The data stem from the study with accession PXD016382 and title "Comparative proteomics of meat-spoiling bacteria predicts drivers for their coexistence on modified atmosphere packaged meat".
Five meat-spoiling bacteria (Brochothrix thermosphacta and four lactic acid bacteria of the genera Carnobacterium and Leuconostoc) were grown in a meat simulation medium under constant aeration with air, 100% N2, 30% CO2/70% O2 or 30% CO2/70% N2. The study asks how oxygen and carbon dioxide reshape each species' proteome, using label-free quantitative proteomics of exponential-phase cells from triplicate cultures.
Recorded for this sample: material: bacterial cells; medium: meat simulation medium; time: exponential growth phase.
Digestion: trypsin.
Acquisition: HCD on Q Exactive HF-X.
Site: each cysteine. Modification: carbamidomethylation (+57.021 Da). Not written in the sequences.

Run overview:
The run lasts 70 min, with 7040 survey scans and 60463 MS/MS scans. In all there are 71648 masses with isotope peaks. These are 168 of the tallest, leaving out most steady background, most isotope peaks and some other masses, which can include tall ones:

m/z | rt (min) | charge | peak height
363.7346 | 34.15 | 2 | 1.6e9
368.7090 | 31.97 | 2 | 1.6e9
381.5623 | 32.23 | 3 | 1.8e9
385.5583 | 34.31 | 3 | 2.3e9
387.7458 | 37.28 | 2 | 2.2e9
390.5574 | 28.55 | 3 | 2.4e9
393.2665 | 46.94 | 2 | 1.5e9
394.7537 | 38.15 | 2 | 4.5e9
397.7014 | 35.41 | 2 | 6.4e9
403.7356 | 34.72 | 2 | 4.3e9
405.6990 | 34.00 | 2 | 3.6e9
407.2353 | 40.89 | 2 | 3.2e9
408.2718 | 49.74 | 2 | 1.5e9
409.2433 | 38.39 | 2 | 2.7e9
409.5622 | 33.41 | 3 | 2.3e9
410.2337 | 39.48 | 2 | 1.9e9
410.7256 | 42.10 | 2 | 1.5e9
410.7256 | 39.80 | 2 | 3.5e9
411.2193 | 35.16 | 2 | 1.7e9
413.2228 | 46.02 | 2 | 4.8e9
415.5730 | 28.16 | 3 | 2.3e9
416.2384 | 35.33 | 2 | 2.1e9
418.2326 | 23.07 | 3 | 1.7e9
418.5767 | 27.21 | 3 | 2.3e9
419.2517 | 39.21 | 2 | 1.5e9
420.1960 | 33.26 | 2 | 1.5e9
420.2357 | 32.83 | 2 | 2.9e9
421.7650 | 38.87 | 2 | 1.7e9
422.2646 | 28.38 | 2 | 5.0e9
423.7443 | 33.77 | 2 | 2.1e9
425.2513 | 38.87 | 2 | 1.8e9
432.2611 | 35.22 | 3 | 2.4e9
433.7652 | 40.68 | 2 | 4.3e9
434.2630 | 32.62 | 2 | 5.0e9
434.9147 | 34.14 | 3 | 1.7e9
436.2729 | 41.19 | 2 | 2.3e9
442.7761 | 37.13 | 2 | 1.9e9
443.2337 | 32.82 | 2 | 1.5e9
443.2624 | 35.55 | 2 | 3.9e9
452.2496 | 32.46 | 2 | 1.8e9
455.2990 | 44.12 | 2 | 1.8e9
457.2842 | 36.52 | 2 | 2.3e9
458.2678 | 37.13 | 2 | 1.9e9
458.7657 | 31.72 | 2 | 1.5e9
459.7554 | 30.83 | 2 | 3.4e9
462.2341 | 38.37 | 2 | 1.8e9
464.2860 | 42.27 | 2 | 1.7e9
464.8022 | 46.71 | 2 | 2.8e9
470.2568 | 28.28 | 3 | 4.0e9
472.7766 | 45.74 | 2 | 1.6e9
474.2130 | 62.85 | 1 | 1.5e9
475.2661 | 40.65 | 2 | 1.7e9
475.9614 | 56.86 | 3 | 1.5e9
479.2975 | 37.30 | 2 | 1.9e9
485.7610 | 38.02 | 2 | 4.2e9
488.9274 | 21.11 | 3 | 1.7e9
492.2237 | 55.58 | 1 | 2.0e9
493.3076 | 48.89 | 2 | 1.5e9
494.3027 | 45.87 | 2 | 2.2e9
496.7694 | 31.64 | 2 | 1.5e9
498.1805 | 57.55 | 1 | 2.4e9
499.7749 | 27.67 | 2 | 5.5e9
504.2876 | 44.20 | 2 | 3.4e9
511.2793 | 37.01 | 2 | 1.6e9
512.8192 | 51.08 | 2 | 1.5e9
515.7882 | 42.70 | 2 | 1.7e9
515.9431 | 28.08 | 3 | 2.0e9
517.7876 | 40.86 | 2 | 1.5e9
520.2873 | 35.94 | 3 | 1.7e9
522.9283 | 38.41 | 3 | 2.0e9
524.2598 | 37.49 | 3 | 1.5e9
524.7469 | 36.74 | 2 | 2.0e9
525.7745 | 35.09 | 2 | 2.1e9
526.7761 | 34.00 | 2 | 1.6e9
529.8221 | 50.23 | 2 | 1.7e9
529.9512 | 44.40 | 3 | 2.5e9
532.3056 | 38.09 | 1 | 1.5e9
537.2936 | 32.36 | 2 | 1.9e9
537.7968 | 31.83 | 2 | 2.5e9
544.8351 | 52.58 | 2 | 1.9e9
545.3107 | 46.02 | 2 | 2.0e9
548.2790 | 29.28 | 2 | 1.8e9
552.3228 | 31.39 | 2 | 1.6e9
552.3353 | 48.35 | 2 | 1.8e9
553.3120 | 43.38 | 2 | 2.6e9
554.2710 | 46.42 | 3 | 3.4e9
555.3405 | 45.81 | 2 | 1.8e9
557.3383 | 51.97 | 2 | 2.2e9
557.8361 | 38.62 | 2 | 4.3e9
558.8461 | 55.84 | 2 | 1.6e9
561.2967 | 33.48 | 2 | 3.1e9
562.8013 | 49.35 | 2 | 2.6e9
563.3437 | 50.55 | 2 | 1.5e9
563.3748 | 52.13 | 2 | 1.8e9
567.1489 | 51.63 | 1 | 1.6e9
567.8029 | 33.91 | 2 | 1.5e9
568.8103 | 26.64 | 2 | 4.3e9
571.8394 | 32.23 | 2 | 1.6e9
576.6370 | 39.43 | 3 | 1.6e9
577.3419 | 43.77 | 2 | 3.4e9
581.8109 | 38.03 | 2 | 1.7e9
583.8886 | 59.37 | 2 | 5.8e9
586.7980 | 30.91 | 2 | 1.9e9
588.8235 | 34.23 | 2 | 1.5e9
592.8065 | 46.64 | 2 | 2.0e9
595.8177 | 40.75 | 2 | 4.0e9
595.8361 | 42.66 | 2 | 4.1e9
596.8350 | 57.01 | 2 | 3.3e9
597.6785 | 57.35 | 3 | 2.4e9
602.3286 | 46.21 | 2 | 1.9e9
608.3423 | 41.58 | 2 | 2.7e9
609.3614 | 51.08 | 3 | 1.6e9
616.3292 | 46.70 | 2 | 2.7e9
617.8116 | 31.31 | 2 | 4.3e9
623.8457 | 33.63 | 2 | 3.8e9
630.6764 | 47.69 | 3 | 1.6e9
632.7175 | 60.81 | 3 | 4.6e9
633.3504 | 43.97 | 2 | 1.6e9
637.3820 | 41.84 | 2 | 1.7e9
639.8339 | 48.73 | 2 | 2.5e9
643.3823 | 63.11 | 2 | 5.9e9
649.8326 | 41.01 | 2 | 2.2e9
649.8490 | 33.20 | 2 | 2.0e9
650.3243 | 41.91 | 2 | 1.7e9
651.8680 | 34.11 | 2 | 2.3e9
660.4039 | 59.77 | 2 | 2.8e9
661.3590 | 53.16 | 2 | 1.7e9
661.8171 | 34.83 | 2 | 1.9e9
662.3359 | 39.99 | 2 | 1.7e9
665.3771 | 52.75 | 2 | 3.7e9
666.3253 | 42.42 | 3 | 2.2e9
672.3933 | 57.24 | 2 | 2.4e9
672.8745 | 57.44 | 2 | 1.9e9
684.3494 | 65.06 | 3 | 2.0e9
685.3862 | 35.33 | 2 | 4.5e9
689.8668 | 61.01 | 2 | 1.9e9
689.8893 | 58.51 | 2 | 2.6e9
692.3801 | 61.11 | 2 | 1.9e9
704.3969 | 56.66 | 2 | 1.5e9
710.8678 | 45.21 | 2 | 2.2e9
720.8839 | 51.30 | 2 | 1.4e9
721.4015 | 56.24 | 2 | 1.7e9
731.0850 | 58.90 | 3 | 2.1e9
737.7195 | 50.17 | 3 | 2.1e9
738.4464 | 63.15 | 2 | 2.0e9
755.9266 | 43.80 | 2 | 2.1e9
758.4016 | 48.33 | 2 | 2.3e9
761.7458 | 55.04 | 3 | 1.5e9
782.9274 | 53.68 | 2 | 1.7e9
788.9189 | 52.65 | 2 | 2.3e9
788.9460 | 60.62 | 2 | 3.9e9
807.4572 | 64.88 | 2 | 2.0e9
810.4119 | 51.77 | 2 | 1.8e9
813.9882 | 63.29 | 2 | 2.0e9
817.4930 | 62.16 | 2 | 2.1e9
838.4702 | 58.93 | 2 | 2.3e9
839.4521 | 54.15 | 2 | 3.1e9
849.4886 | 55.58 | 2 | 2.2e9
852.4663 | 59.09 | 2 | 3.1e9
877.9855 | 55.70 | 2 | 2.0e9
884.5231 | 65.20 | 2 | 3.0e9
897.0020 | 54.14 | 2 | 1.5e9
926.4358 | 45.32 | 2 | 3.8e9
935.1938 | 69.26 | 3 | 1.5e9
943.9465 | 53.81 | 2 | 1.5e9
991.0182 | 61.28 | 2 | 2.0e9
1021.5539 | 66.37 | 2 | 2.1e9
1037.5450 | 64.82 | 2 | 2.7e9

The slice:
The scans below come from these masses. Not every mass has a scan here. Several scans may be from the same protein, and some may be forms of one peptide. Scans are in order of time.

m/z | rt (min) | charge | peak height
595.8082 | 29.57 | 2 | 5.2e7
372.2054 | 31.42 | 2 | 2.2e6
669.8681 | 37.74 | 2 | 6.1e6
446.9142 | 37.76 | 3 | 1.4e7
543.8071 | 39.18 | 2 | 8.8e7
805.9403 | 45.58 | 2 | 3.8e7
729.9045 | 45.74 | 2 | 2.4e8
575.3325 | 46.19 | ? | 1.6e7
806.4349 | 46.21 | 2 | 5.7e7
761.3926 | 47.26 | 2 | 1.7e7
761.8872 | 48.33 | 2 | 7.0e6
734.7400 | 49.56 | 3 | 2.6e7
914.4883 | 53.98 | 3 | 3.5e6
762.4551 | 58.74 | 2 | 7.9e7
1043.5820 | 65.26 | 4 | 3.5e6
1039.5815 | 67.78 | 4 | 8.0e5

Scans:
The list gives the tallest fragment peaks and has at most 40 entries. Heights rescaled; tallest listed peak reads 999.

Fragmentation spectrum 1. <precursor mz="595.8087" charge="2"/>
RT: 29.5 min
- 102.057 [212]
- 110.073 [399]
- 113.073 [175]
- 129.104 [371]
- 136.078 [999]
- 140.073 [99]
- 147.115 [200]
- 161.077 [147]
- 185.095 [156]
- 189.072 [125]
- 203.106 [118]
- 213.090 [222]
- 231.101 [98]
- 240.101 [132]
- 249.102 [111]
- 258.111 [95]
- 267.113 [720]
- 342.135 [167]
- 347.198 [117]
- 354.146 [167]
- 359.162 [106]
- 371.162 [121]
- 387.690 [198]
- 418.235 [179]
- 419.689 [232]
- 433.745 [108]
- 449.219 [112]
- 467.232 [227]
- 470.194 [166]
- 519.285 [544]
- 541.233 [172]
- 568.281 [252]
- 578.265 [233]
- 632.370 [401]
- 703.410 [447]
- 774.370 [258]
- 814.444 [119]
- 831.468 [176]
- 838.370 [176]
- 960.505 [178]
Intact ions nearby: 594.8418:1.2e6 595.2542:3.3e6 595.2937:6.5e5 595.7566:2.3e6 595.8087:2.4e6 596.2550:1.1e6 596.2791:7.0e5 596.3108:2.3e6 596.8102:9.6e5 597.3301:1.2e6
Fragment assignments: 147.12 is y1 +K, 347.20 is y3 +AE, 418.24 is y4 +A, 519.29 is y5 +T, 632.37 is y6 +I, 703.41 is y7 +A, 831.47 is y8 +Q, 960.51 is y9 +E, 231.10 is b2 +ET, 129.10 is y1-H2O, 814.44 is y8-NH3, 213.09 is b2-H2O, 342.14 is b3-H2O, 470.19 is b4-H2O, 541.23 is b5-H2O, 102.06 is a1, 203.11 is a2, 359.16 is int(TEQ)
Peptide: ETEQAITAAEK
Probability correct: 99%

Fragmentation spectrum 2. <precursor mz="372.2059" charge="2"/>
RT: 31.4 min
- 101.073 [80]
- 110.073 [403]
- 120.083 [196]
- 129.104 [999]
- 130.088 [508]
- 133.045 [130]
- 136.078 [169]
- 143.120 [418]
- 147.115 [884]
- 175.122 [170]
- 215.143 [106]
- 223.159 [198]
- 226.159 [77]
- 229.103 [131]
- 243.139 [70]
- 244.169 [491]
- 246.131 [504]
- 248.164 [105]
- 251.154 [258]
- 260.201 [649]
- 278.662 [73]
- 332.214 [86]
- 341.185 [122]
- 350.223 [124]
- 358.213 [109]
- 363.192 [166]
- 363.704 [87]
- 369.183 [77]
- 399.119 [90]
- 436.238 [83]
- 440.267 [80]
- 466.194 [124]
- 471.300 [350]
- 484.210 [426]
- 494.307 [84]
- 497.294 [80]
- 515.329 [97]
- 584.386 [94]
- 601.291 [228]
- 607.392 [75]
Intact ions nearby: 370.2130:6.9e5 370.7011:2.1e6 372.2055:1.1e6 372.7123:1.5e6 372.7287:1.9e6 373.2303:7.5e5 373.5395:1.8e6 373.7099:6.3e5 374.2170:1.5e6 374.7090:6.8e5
Fragment assignments: 147.12 is y1 +K, 260.20 is y2 +I, 484.21 is b5, 130.09 is y1-NH3, 369.18 is b4-H2O, 466.19 is b5-H2O, 143.12 is a2, 363.19 is precursor-H2O²⁺
Peptide: GISED[-18.0106]IK
Probability correct: 40%
Other possibilities: GIS[-18.0106]EDIK (confidence 30%); GISE[-18.0106]DIK (confidence 20%)
Localization is not certain.

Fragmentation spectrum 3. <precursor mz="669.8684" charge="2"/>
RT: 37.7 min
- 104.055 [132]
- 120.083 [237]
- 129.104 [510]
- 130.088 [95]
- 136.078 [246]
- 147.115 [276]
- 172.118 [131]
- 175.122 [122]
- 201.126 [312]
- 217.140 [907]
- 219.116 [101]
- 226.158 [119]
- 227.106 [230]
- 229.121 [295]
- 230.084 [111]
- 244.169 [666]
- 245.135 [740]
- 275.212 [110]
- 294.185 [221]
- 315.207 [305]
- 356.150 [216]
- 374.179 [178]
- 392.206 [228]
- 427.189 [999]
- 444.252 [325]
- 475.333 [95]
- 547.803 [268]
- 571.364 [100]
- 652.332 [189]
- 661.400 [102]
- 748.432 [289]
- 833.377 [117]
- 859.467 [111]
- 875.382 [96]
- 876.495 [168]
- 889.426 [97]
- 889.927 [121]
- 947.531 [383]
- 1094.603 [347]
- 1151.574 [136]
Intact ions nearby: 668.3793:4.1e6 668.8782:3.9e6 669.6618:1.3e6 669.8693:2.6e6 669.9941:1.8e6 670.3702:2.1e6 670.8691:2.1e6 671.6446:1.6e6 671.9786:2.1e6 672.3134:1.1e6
Fragment assignments: 147.12 is y1 +K, 275.21 is y2 +K, 475.33 is y4 +TV, 661.40 is y6 +AD, 748.43 is y7 +S, 876.50 is y8 +Q, 947.53 is y9 +A, 1094.60 is y10 +F, 547.80 is y10²⁺, 245.14 is b2 +ML, 392.21 is b3 +F, 129.10 is y1-H2O, 130.09 is y1-NH3, 859.47 is y8-NH3, 217.14 is a2, 201.13 is int(TV), 219.12 is int(FA), 444.25 is int(DTVK), 104.06 is Imm-M, 120.08 is Imm-F
Peptide: MLFAQSADTVKK
Probability correct: 99%

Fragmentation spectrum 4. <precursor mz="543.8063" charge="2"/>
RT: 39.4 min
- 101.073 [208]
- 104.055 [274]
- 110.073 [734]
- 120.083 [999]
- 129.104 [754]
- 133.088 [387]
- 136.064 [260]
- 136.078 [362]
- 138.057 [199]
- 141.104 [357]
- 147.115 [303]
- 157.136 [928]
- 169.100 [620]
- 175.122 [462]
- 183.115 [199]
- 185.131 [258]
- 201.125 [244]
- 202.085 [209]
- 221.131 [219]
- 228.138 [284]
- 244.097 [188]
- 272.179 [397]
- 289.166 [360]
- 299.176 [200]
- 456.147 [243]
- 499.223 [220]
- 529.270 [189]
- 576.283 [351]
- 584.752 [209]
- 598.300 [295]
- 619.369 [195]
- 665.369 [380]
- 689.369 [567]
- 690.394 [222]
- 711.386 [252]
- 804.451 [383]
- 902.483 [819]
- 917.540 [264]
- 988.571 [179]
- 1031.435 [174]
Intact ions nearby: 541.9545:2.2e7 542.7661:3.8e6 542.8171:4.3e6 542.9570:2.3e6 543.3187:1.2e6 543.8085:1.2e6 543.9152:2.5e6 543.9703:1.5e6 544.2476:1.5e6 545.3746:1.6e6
Fragment assignments: 175.12 is y1 +R, 289.17 is y2 +N, 576.28 is y5 +TAD, 689.37 is y6 +L, 902.48 is y9 +GGV, 185.13 is b2 +AI, 299.18 is b4 +GG, 157.14 is a2, 228.14 is int(IGG)
Peptide: AIGGVLTADNR
Probability correct: 99%

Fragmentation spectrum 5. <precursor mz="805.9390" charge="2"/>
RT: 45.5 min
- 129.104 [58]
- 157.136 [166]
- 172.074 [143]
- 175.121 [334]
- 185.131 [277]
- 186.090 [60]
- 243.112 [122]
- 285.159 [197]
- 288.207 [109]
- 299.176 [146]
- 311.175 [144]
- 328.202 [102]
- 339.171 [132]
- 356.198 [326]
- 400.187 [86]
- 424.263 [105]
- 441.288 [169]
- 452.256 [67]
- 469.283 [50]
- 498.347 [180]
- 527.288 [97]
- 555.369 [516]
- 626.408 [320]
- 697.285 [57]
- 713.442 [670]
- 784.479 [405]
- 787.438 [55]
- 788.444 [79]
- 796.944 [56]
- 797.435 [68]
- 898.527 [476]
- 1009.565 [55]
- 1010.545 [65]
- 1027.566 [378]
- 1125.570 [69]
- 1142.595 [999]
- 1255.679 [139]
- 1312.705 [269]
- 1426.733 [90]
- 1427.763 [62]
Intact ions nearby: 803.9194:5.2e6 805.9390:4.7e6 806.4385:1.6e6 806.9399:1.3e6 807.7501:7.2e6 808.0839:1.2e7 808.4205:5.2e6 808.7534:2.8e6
Fragment assignments: 175.12 is y1 +R, 288.21 is y2 +I, 498.35 is y4 +PL, 555.37 is y5 +G, 626.41 is y6 +A, 713.44 is y7 +S, 784.48 is y8 +A, 898.53 is y9 +N, 1027.57 is y10 +E, 1142.60 is y11 +D, 1255.68 is y12 +L, 1312.71 is y13 +G, 185.13 is b2 +IA, 299.18 is b3 +N, 356.20 is b4 +G, 469.28 is b5 +L, 1009.57 is y10-H2O, 1010.55 is y10-NH3, 1125.57 is y11-NH3, 339.17 is b4-NH3, 452.26 is b5-NH3, 157.14 is a2, 328.20 is a4, 441.29 is a5, 172.07 is int(NG), 186.09 is int(AN), 243.11 is int(ANG), 285.16 is int(NGL), 400.19 is int(NGLD)
Peptide: IANGLDENASAGPLIR
Probability correct: 99%

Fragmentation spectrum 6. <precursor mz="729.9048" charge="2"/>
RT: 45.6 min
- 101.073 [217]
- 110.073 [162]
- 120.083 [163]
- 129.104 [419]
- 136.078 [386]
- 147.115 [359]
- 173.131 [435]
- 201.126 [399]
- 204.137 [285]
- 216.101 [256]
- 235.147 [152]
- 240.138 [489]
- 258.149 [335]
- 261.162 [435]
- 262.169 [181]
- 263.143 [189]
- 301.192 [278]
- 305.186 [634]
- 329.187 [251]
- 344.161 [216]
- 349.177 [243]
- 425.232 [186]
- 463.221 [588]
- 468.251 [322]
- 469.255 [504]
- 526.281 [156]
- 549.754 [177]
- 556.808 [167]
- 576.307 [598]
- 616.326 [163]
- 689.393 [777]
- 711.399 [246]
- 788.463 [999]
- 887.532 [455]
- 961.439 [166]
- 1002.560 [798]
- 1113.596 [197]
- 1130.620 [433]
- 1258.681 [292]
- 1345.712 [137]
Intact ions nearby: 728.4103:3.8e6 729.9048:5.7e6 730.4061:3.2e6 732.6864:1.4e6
Fragment assignments: 147.12 is y1 +K, 349.18 is y3 +SD, 463.22 is y4 +N, 576.31 is y5 +L, 689.39 is y6 +L, 788.46 is y7 +V, 887.53 is y8 +V, 1002.56 is y9 +D, 1130.62 is y10 +Q, 1258.68 is y12 +GA, 1345.71 is y13 +S, 201.13 is b2 +LS, 258.15 is b3 +G, 329.19 is b4 +A, 129.10 is y1-H2O, 1113.60 is y10-NH3, 556.81 is y10-H2O²⁺, 240.14 is b3-H2O, 173.13 is a2, 301.19 is a4, 216.10 is int(SGA), 344.16 is int(SGAQ), 101.07 is Imm-Q
Peptide: LSGAQDVVLLNSDK
Probability correct: 99%

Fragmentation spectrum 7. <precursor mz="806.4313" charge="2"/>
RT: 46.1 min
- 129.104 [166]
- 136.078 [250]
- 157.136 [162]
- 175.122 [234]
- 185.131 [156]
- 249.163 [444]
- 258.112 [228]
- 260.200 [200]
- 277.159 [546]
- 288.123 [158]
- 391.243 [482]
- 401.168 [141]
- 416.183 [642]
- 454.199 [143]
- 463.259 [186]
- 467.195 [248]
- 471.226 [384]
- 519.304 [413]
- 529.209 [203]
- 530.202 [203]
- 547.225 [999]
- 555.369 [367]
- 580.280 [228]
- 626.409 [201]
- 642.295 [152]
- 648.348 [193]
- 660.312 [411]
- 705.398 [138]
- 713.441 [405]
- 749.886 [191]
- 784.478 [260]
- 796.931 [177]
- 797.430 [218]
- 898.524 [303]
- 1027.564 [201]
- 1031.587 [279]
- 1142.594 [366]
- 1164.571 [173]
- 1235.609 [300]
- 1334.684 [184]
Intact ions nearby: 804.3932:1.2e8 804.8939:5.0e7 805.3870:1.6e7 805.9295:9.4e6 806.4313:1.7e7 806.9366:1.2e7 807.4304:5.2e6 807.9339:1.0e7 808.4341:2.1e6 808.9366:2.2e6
Compared with scan 5, this peptide measures about 0.98 Da heavier. The peaks in common include that scan's y1, y5, y6, y7, y8, y9, y10 and y11.
Fragment assignments: 175.12 is y1 +R, 555.37 is y5, 626.41 is y6 +A, 713.44 is y7 +S, 784.48 is y8 +A, 898.52 is y9 +N, 1027.56 is y10 +E, 1142.59 is y11 +D, 749.89 is y15²⁺, 185.13 is b2 +IA, 648.35 is y13-NH3²⁺, 157.14 is a2, 797.43 is precursor-H2O²⁺
Peptide: IAN[+0.9840]GLDENASAGPLIR
Probability correct: 98%

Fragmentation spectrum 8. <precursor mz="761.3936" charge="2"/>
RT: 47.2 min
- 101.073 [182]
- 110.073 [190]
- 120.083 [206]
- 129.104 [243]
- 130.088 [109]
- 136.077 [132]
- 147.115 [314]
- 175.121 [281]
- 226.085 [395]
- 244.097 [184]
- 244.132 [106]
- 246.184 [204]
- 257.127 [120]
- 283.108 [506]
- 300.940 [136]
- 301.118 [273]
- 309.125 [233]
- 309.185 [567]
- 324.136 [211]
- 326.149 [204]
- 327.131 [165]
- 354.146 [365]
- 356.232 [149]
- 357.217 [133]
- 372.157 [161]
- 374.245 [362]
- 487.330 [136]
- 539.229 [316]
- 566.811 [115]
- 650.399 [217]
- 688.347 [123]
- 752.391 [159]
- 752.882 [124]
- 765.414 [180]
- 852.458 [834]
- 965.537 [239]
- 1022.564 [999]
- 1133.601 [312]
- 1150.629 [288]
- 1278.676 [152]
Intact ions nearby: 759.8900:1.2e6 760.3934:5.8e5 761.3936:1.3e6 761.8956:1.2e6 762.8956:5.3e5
Fragment assignments: 147.12 is y1 +K, 246.18 is y2 +V, 374.25 is y3 +Q, 487.33 is y4 +I, 650.40 is y5 +Y, 852.46 is y7 +SD, 965.54 is y8 +L, 1022.56 is y9 +G, 1150.63 is y10 +Q, 1278.68 is y12 +GA, 244.10 is b2 +EN, 301.12 is b3 +G, 372.16 is b4 +A, 129.10 is y1-H2O, 130.09 is y1-NH3, 356.23 is y3-H2O, 357.22 is y3-NH3, 1133.60 is y10-NH3, 566.81 is y10-H2O²⁺, 226.09 is b2-H2O, 283.11 is b3-H2O, 354.15 is b4-H2O, 539.23 is b6-H2O, 752.39 is precursor-H2O²⁺, 752.88 is precursor-NH3²⁺, 257.13 is int(GAQ), 101.07 is Imm-Q, 136.08 is Imm-Y
Peptide: ENGAQGLSDYIQVK
Probability correct: 99%

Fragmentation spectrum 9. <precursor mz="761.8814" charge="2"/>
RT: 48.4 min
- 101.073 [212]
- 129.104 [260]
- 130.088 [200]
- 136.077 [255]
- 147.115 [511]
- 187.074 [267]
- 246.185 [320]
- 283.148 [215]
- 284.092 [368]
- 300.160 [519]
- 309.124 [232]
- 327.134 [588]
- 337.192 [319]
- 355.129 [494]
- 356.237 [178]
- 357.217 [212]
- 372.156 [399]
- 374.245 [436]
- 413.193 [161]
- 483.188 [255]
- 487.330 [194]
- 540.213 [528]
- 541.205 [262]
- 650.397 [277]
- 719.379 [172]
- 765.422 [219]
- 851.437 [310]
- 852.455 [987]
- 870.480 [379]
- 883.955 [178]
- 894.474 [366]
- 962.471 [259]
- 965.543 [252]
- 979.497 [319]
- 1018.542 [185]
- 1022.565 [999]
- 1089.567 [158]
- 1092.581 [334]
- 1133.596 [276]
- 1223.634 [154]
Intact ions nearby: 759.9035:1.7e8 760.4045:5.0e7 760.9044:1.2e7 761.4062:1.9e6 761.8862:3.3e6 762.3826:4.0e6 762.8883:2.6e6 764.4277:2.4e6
Compared with scan 8, this peptide measures about 0.98 Da heavier. Recurring here: that scan's y1, y2, y3, y4, y5, y7, y8 and y9.
Fragment assignments: 147.12 is y1 +K, 246.19 is y2 +V, 374.25 is y3 +Q, 487.33 is y4 +I, 650.40 is y5 +Y, 765.42 is y6 +D, 852.46 is y7 +S, 965.54 is y8 +L, 1022.57 is y9 +G, 129.10 is y1-H2O, 130.09 is y1-NH3, 356.24 is y3-H2O, 357.22 is y3-NH3, 1133.60 is y10-NH3, 284.09 is b3-H2O, 355.13 is b4-H2O, 483.19 is b5-H2O, 540.21 is b6-H2O, 372.16 is int(N[+0.9840]GAQ), 101.07 is Imm-Q, 136.08 is Imm-Y
Peptide: EN[+0.9840]GAQGLSDYIQVK
Probability correct: 98%

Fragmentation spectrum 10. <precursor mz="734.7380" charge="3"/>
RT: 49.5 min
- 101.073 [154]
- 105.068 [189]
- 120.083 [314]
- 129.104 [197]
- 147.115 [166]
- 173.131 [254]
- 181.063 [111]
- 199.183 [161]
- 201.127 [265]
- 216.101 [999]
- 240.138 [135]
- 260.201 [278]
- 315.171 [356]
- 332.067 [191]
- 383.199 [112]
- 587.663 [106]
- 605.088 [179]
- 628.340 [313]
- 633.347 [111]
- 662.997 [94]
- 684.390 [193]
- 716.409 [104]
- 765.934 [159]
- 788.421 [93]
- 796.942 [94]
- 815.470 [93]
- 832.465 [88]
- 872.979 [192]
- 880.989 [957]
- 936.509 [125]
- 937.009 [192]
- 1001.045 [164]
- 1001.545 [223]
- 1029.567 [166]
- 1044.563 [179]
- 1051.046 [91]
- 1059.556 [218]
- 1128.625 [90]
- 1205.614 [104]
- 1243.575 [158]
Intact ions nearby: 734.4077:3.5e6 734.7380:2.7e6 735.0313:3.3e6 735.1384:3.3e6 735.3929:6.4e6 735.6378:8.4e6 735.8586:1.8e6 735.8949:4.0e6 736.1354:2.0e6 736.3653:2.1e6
Fragment assignments: 147.12 is y1 +K, 260.20 is y2 +I, 1205.61 is y11, 765.93 is y14²⁺ +VLL, 815.47 is y15²⁺ +V, 872.98 is y16²⁺ +D, 937.01 is y17²⁺ +Q, 1001.05 is y19²⁺ +GA, 1044.56 is y20²⁺ +S, 201.13 is b2 +LS, 129.10 is y1-H2O, 240.14 is b3-H2O, 796.94 is b16-H2O²⁺, 173.13 is a2, 216.10 is int(SGA), 315.17 is int(LNS), 101.07 is Imm-Q, 1001.55 is y19²⁺ isotope
Peptide: LSGAQDVVLLNSDKGISEDIK isolated at M+1
Probability correct: 90%

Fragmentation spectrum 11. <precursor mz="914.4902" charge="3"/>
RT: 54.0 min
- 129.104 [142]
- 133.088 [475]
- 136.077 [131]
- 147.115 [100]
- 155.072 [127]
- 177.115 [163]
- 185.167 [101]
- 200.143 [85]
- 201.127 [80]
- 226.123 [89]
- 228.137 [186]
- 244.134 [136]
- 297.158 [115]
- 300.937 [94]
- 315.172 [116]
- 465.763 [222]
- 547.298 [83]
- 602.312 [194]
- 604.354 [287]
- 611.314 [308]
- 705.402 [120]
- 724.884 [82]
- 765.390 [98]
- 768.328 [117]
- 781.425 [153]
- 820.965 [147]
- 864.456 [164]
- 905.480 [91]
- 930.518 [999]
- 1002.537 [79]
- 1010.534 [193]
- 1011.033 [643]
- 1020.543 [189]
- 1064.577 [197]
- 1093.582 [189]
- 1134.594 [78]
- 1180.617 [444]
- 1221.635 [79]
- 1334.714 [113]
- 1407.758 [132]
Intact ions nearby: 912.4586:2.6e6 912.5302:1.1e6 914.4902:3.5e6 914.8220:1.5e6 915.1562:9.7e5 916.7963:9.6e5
Fragment assignments: 147.12 is y1 +K, 604.35 is y6, 705.40 is y7 +T, 930.52 is y9 +PQ, 465.76 is y9²⁺, 1093.58 is y10 +Y, 547.30 is y10²⁺, 1180.62 is y11 +S, 1407.76 is y13 +NI, 765.39 is b6, 864.46 is b7 +V, 1020.54 is b9 +GV, 1134.59 is b10 +N, 1221.64 is b11 +S, 611.31 is b11²⁺, 1334.71 is b12 +I, 724.88 is b13²⁺ +N, 781.43 is b14²⁺ +I, 129.10 is y1-H2O, 1002.54 is b9-H2O, 602.31 is b11-H2O²⁺, 200.14 is int(IN-CO), 201.13 is int(SI), 226.12 is int(PQ), 228.14 is int(IN), 297.16 is int(NSI-H2O), 315.17 is int(NSI), 136.08 is Imm-Y
Peptide: RLQYGM[+15.9949]VGVNSINISYPQTPFGGVK
Probability correct: 90%

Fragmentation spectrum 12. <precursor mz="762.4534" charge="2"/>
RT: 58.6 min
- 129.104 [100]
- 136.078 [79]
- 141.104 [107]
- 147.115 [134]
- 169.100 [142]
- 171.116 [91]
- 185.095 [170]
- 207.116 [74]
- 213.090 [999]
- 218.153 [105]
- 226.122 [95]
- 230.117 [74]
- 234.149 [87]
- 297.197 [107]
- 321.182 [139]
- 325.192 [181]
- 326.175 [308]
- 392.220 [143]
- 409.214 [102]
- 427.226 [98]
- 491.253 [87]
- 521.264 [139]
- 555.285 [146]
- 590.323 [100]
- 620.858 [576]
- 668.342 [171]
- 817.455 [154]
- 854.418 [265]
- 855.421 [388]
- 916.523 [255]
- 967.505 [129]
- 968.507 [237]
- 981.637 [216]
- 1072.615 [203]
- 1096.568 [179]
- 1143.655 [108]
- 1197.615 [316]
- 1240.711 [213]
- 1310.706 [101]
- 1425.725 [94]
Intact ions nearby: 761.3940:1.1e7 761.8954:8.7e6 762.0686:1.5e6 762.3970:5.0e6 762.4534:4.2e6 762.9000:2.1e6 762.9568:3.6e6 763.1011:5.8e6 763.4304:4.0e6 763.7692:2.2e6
Fragment assignments: 147.12 is y1 +K, 218.15 is y2 +A, 491.25 is y5 +TGD, 590.32 is y6 +V, 817.46 is y8 +NI, 916.52 is y9 +V, 1072.62 is y11 +GV, 1143.66 is y12 +A, 1240.71 is y13 +P, 620.86 is y13²⁺, 171.12 is b2 +IG, 129.10 is y1-H2O, 226.12 is int(PAG), 325.19 is int(PAGV)
Peptide: IGLPAGVVNIVTGDAK
Probability correct: 99%
Likely also present: PDITQIWFEASSK (2+), giving 213.09 is b2, 234.15 is y2, 321.18 is y3, 326.18 is b3, 392.22 is y4, 427.23 is b4, 521.26 is y5, 555.29 is b5, 854.42 is y7, 967.51 is y8

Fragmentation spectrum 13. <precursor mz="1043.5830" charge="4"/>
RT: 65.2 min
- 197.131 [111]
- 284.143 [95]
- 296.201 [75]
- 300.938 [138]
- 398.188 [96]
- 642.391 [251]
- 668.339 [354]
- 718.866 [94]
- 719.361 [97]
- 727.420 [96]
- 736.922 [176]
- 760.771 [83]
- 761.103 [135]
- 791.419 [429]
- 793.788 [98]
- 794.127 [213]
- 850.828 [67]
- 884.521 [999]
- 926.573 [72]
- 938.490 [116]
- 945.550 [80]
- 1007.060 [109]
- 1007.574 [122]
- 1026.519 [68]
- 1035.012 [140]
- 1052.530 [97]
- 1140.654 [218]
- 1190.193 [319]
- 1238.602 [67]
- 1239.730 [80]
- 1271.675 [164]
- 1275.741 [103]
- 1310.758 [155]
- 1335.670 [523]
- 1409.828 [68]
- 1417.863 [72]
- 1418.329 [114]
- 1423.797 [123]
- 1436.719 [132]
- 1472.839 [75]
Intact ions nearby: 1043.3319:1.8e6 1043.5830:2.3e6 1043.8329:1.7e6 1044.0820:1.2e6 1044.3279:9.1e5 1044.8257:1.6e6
Fragment assignments: 791.42 is y7, 938.49 is y8 +F, 1052.53 is y9 +N, 1238.60 is y10 +W, 1335.67 is y11 +P, 668.34 is y11²⁺, 1436.72 is y12 +T, 718.87 is y12²⁺, 642.39 is b6, 1007.06 is b19²⁺, 1140.65 is b22²⁺ +PLG, 760.77 is b22³⁺, 1190.19 is b23²⁺ +V, 793.79 is b23³⁺, 1239.73 is b24²⁺ +V, 1310.76 is b26²⁺ +AA, 945.55 is b28³⁺ +IT, 727.42 is y7-CH4SO, 1271.68 is y11-CH4SO, 284.14 is int(PW), 398.19 is int(PWN), 719.36 is y12²⁺ isotope, 761.10 is b22³⁺ isotope, 794.13 is b23³⁺ isotope
Peptide: LKGETIPGPTGELLLVQHEPLGVVAAITPWNFPSAM[+15.9949]ITR isolated at M+2
Probability correct: 85%

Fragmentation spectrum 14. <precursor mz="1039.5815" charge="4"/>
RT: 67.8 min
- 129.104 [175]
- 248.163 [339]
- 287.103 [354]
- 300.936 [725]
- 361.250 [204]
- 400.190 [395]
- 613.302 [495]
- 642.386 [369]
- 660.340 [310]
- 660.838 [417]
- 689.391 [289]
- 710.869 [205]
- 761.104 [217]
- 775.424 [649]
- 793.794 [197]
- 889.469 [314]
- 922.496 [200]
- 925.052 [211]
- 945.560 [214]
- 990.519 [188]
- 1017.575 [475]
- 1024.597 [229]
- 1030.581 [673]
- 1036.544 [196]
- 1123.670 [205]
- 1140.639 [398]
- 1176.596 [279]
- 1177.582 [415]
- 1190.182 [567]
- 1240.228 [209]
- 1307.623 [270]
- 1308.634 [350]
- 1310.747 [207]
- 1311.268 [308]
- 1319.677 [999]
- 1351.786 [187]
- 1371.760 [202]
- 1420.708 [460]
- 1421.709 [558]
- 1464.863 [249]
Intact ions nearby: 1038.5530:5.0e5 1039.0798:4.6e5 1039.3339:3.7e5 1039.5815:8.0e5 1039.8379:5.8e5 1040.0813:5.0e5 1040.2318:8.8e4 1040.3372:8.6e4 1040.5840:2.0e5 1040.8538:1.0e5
Fragment assignments: 775.42 is y7, 922.50 is y8 +F, 1036.54 is y9 +N, 1319.68 is y11 +PW, 660.34 is y11²⁺, 1420.71 is y12 +T, 710.87 is y12²⁺, 642.39 is b6, 1140.64 is b22²⁺, 1190.18 is b23²⁺ +V, 793.79 is b23³⁺, 1310.75 is b26²⁺ +VAA, 945.56 is b28³⁺ +IT, 660.84 is y11²⁺ isotope, 1421.71 is y12 isotope
Peptide: LKGETIPGPTGELLLVQHEPLGVVAAITPWNFPSAMITR isolated at M+2
Probability correct: 55%

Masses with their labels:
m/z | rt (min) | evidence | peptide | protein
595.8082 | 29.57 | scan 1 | ETEQAITAAEK | davD
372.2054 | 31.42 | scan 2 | GISED[-18.0106]IK (site uncertain) | DNA-binding response regulator (A0A1D2KG87)
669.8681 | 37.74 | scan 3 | MLFAQSADTVKK | davD
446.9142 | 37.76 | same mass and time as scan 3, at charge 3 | MLFAQSADTVKK | davD
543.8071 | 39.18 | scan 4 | AIGGVLTADNR | davD
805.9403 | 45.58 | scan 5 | IANGLDENASAGPLIR | davD
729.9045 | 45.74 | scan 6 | LSGAQDVVLLNSDK | DNA-binding response regulator (A0A1D2KG87)
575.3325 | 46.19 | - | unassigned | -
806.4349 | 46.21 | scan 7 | IAN[+0.9840]GLDENASAGPLIR | davD
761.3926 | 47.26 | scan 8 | ENGAQGLSDYIQVK | davD
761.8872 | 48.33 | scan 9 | EN[+0.9840]GAQGLSDYIQVK | davD
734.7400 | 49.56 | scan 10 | LSGAQDVVLLNSDKGISEDIK isolated at M+1 | DNA-binding response regulator (A0A1D2KG87)
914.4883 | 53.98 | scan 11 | RLQYGM[+15.9949]VGVNSINISYPQTPFGGVK | davD
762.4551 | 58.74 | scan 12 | IGLPAGVVNIVTGDAK | davD
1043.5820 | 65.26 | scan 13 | LKGETIPGPTGELLLVQHEPLGVVAAITPWNFPSAM[+15.9949]ITR isolated at M+2 | davD
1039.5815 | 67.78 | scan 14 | LKGETIPGPTGELLLVQHEPLGVVAAITPWNFPSAMITR isolated at M+2 (uncertain) | davD, if the peptide is right

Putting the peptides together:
- Scans 1, 3, 4, 5, 7, 8, 9, 11, 12 and 13: 8 peptides of Glutarate-semialdehyde dehydrogenase DavD (Ortholog succinate-semialdehyde dehydrogenase, gene gabD) (davD, A0A2X0R7P5). These scans cover residues 53-63, 130-168, 202-228, 243-254, 321-336, 439-463 and 470-483 of its 491 residues. Scan 14 may belong here too.
- Scans 2, 6 and 10: 3 peptides of DNA-binding response regulator (BTBSAS_60094, A0A1D2KG87). These scans cover residues 42-62 of its 207 residues.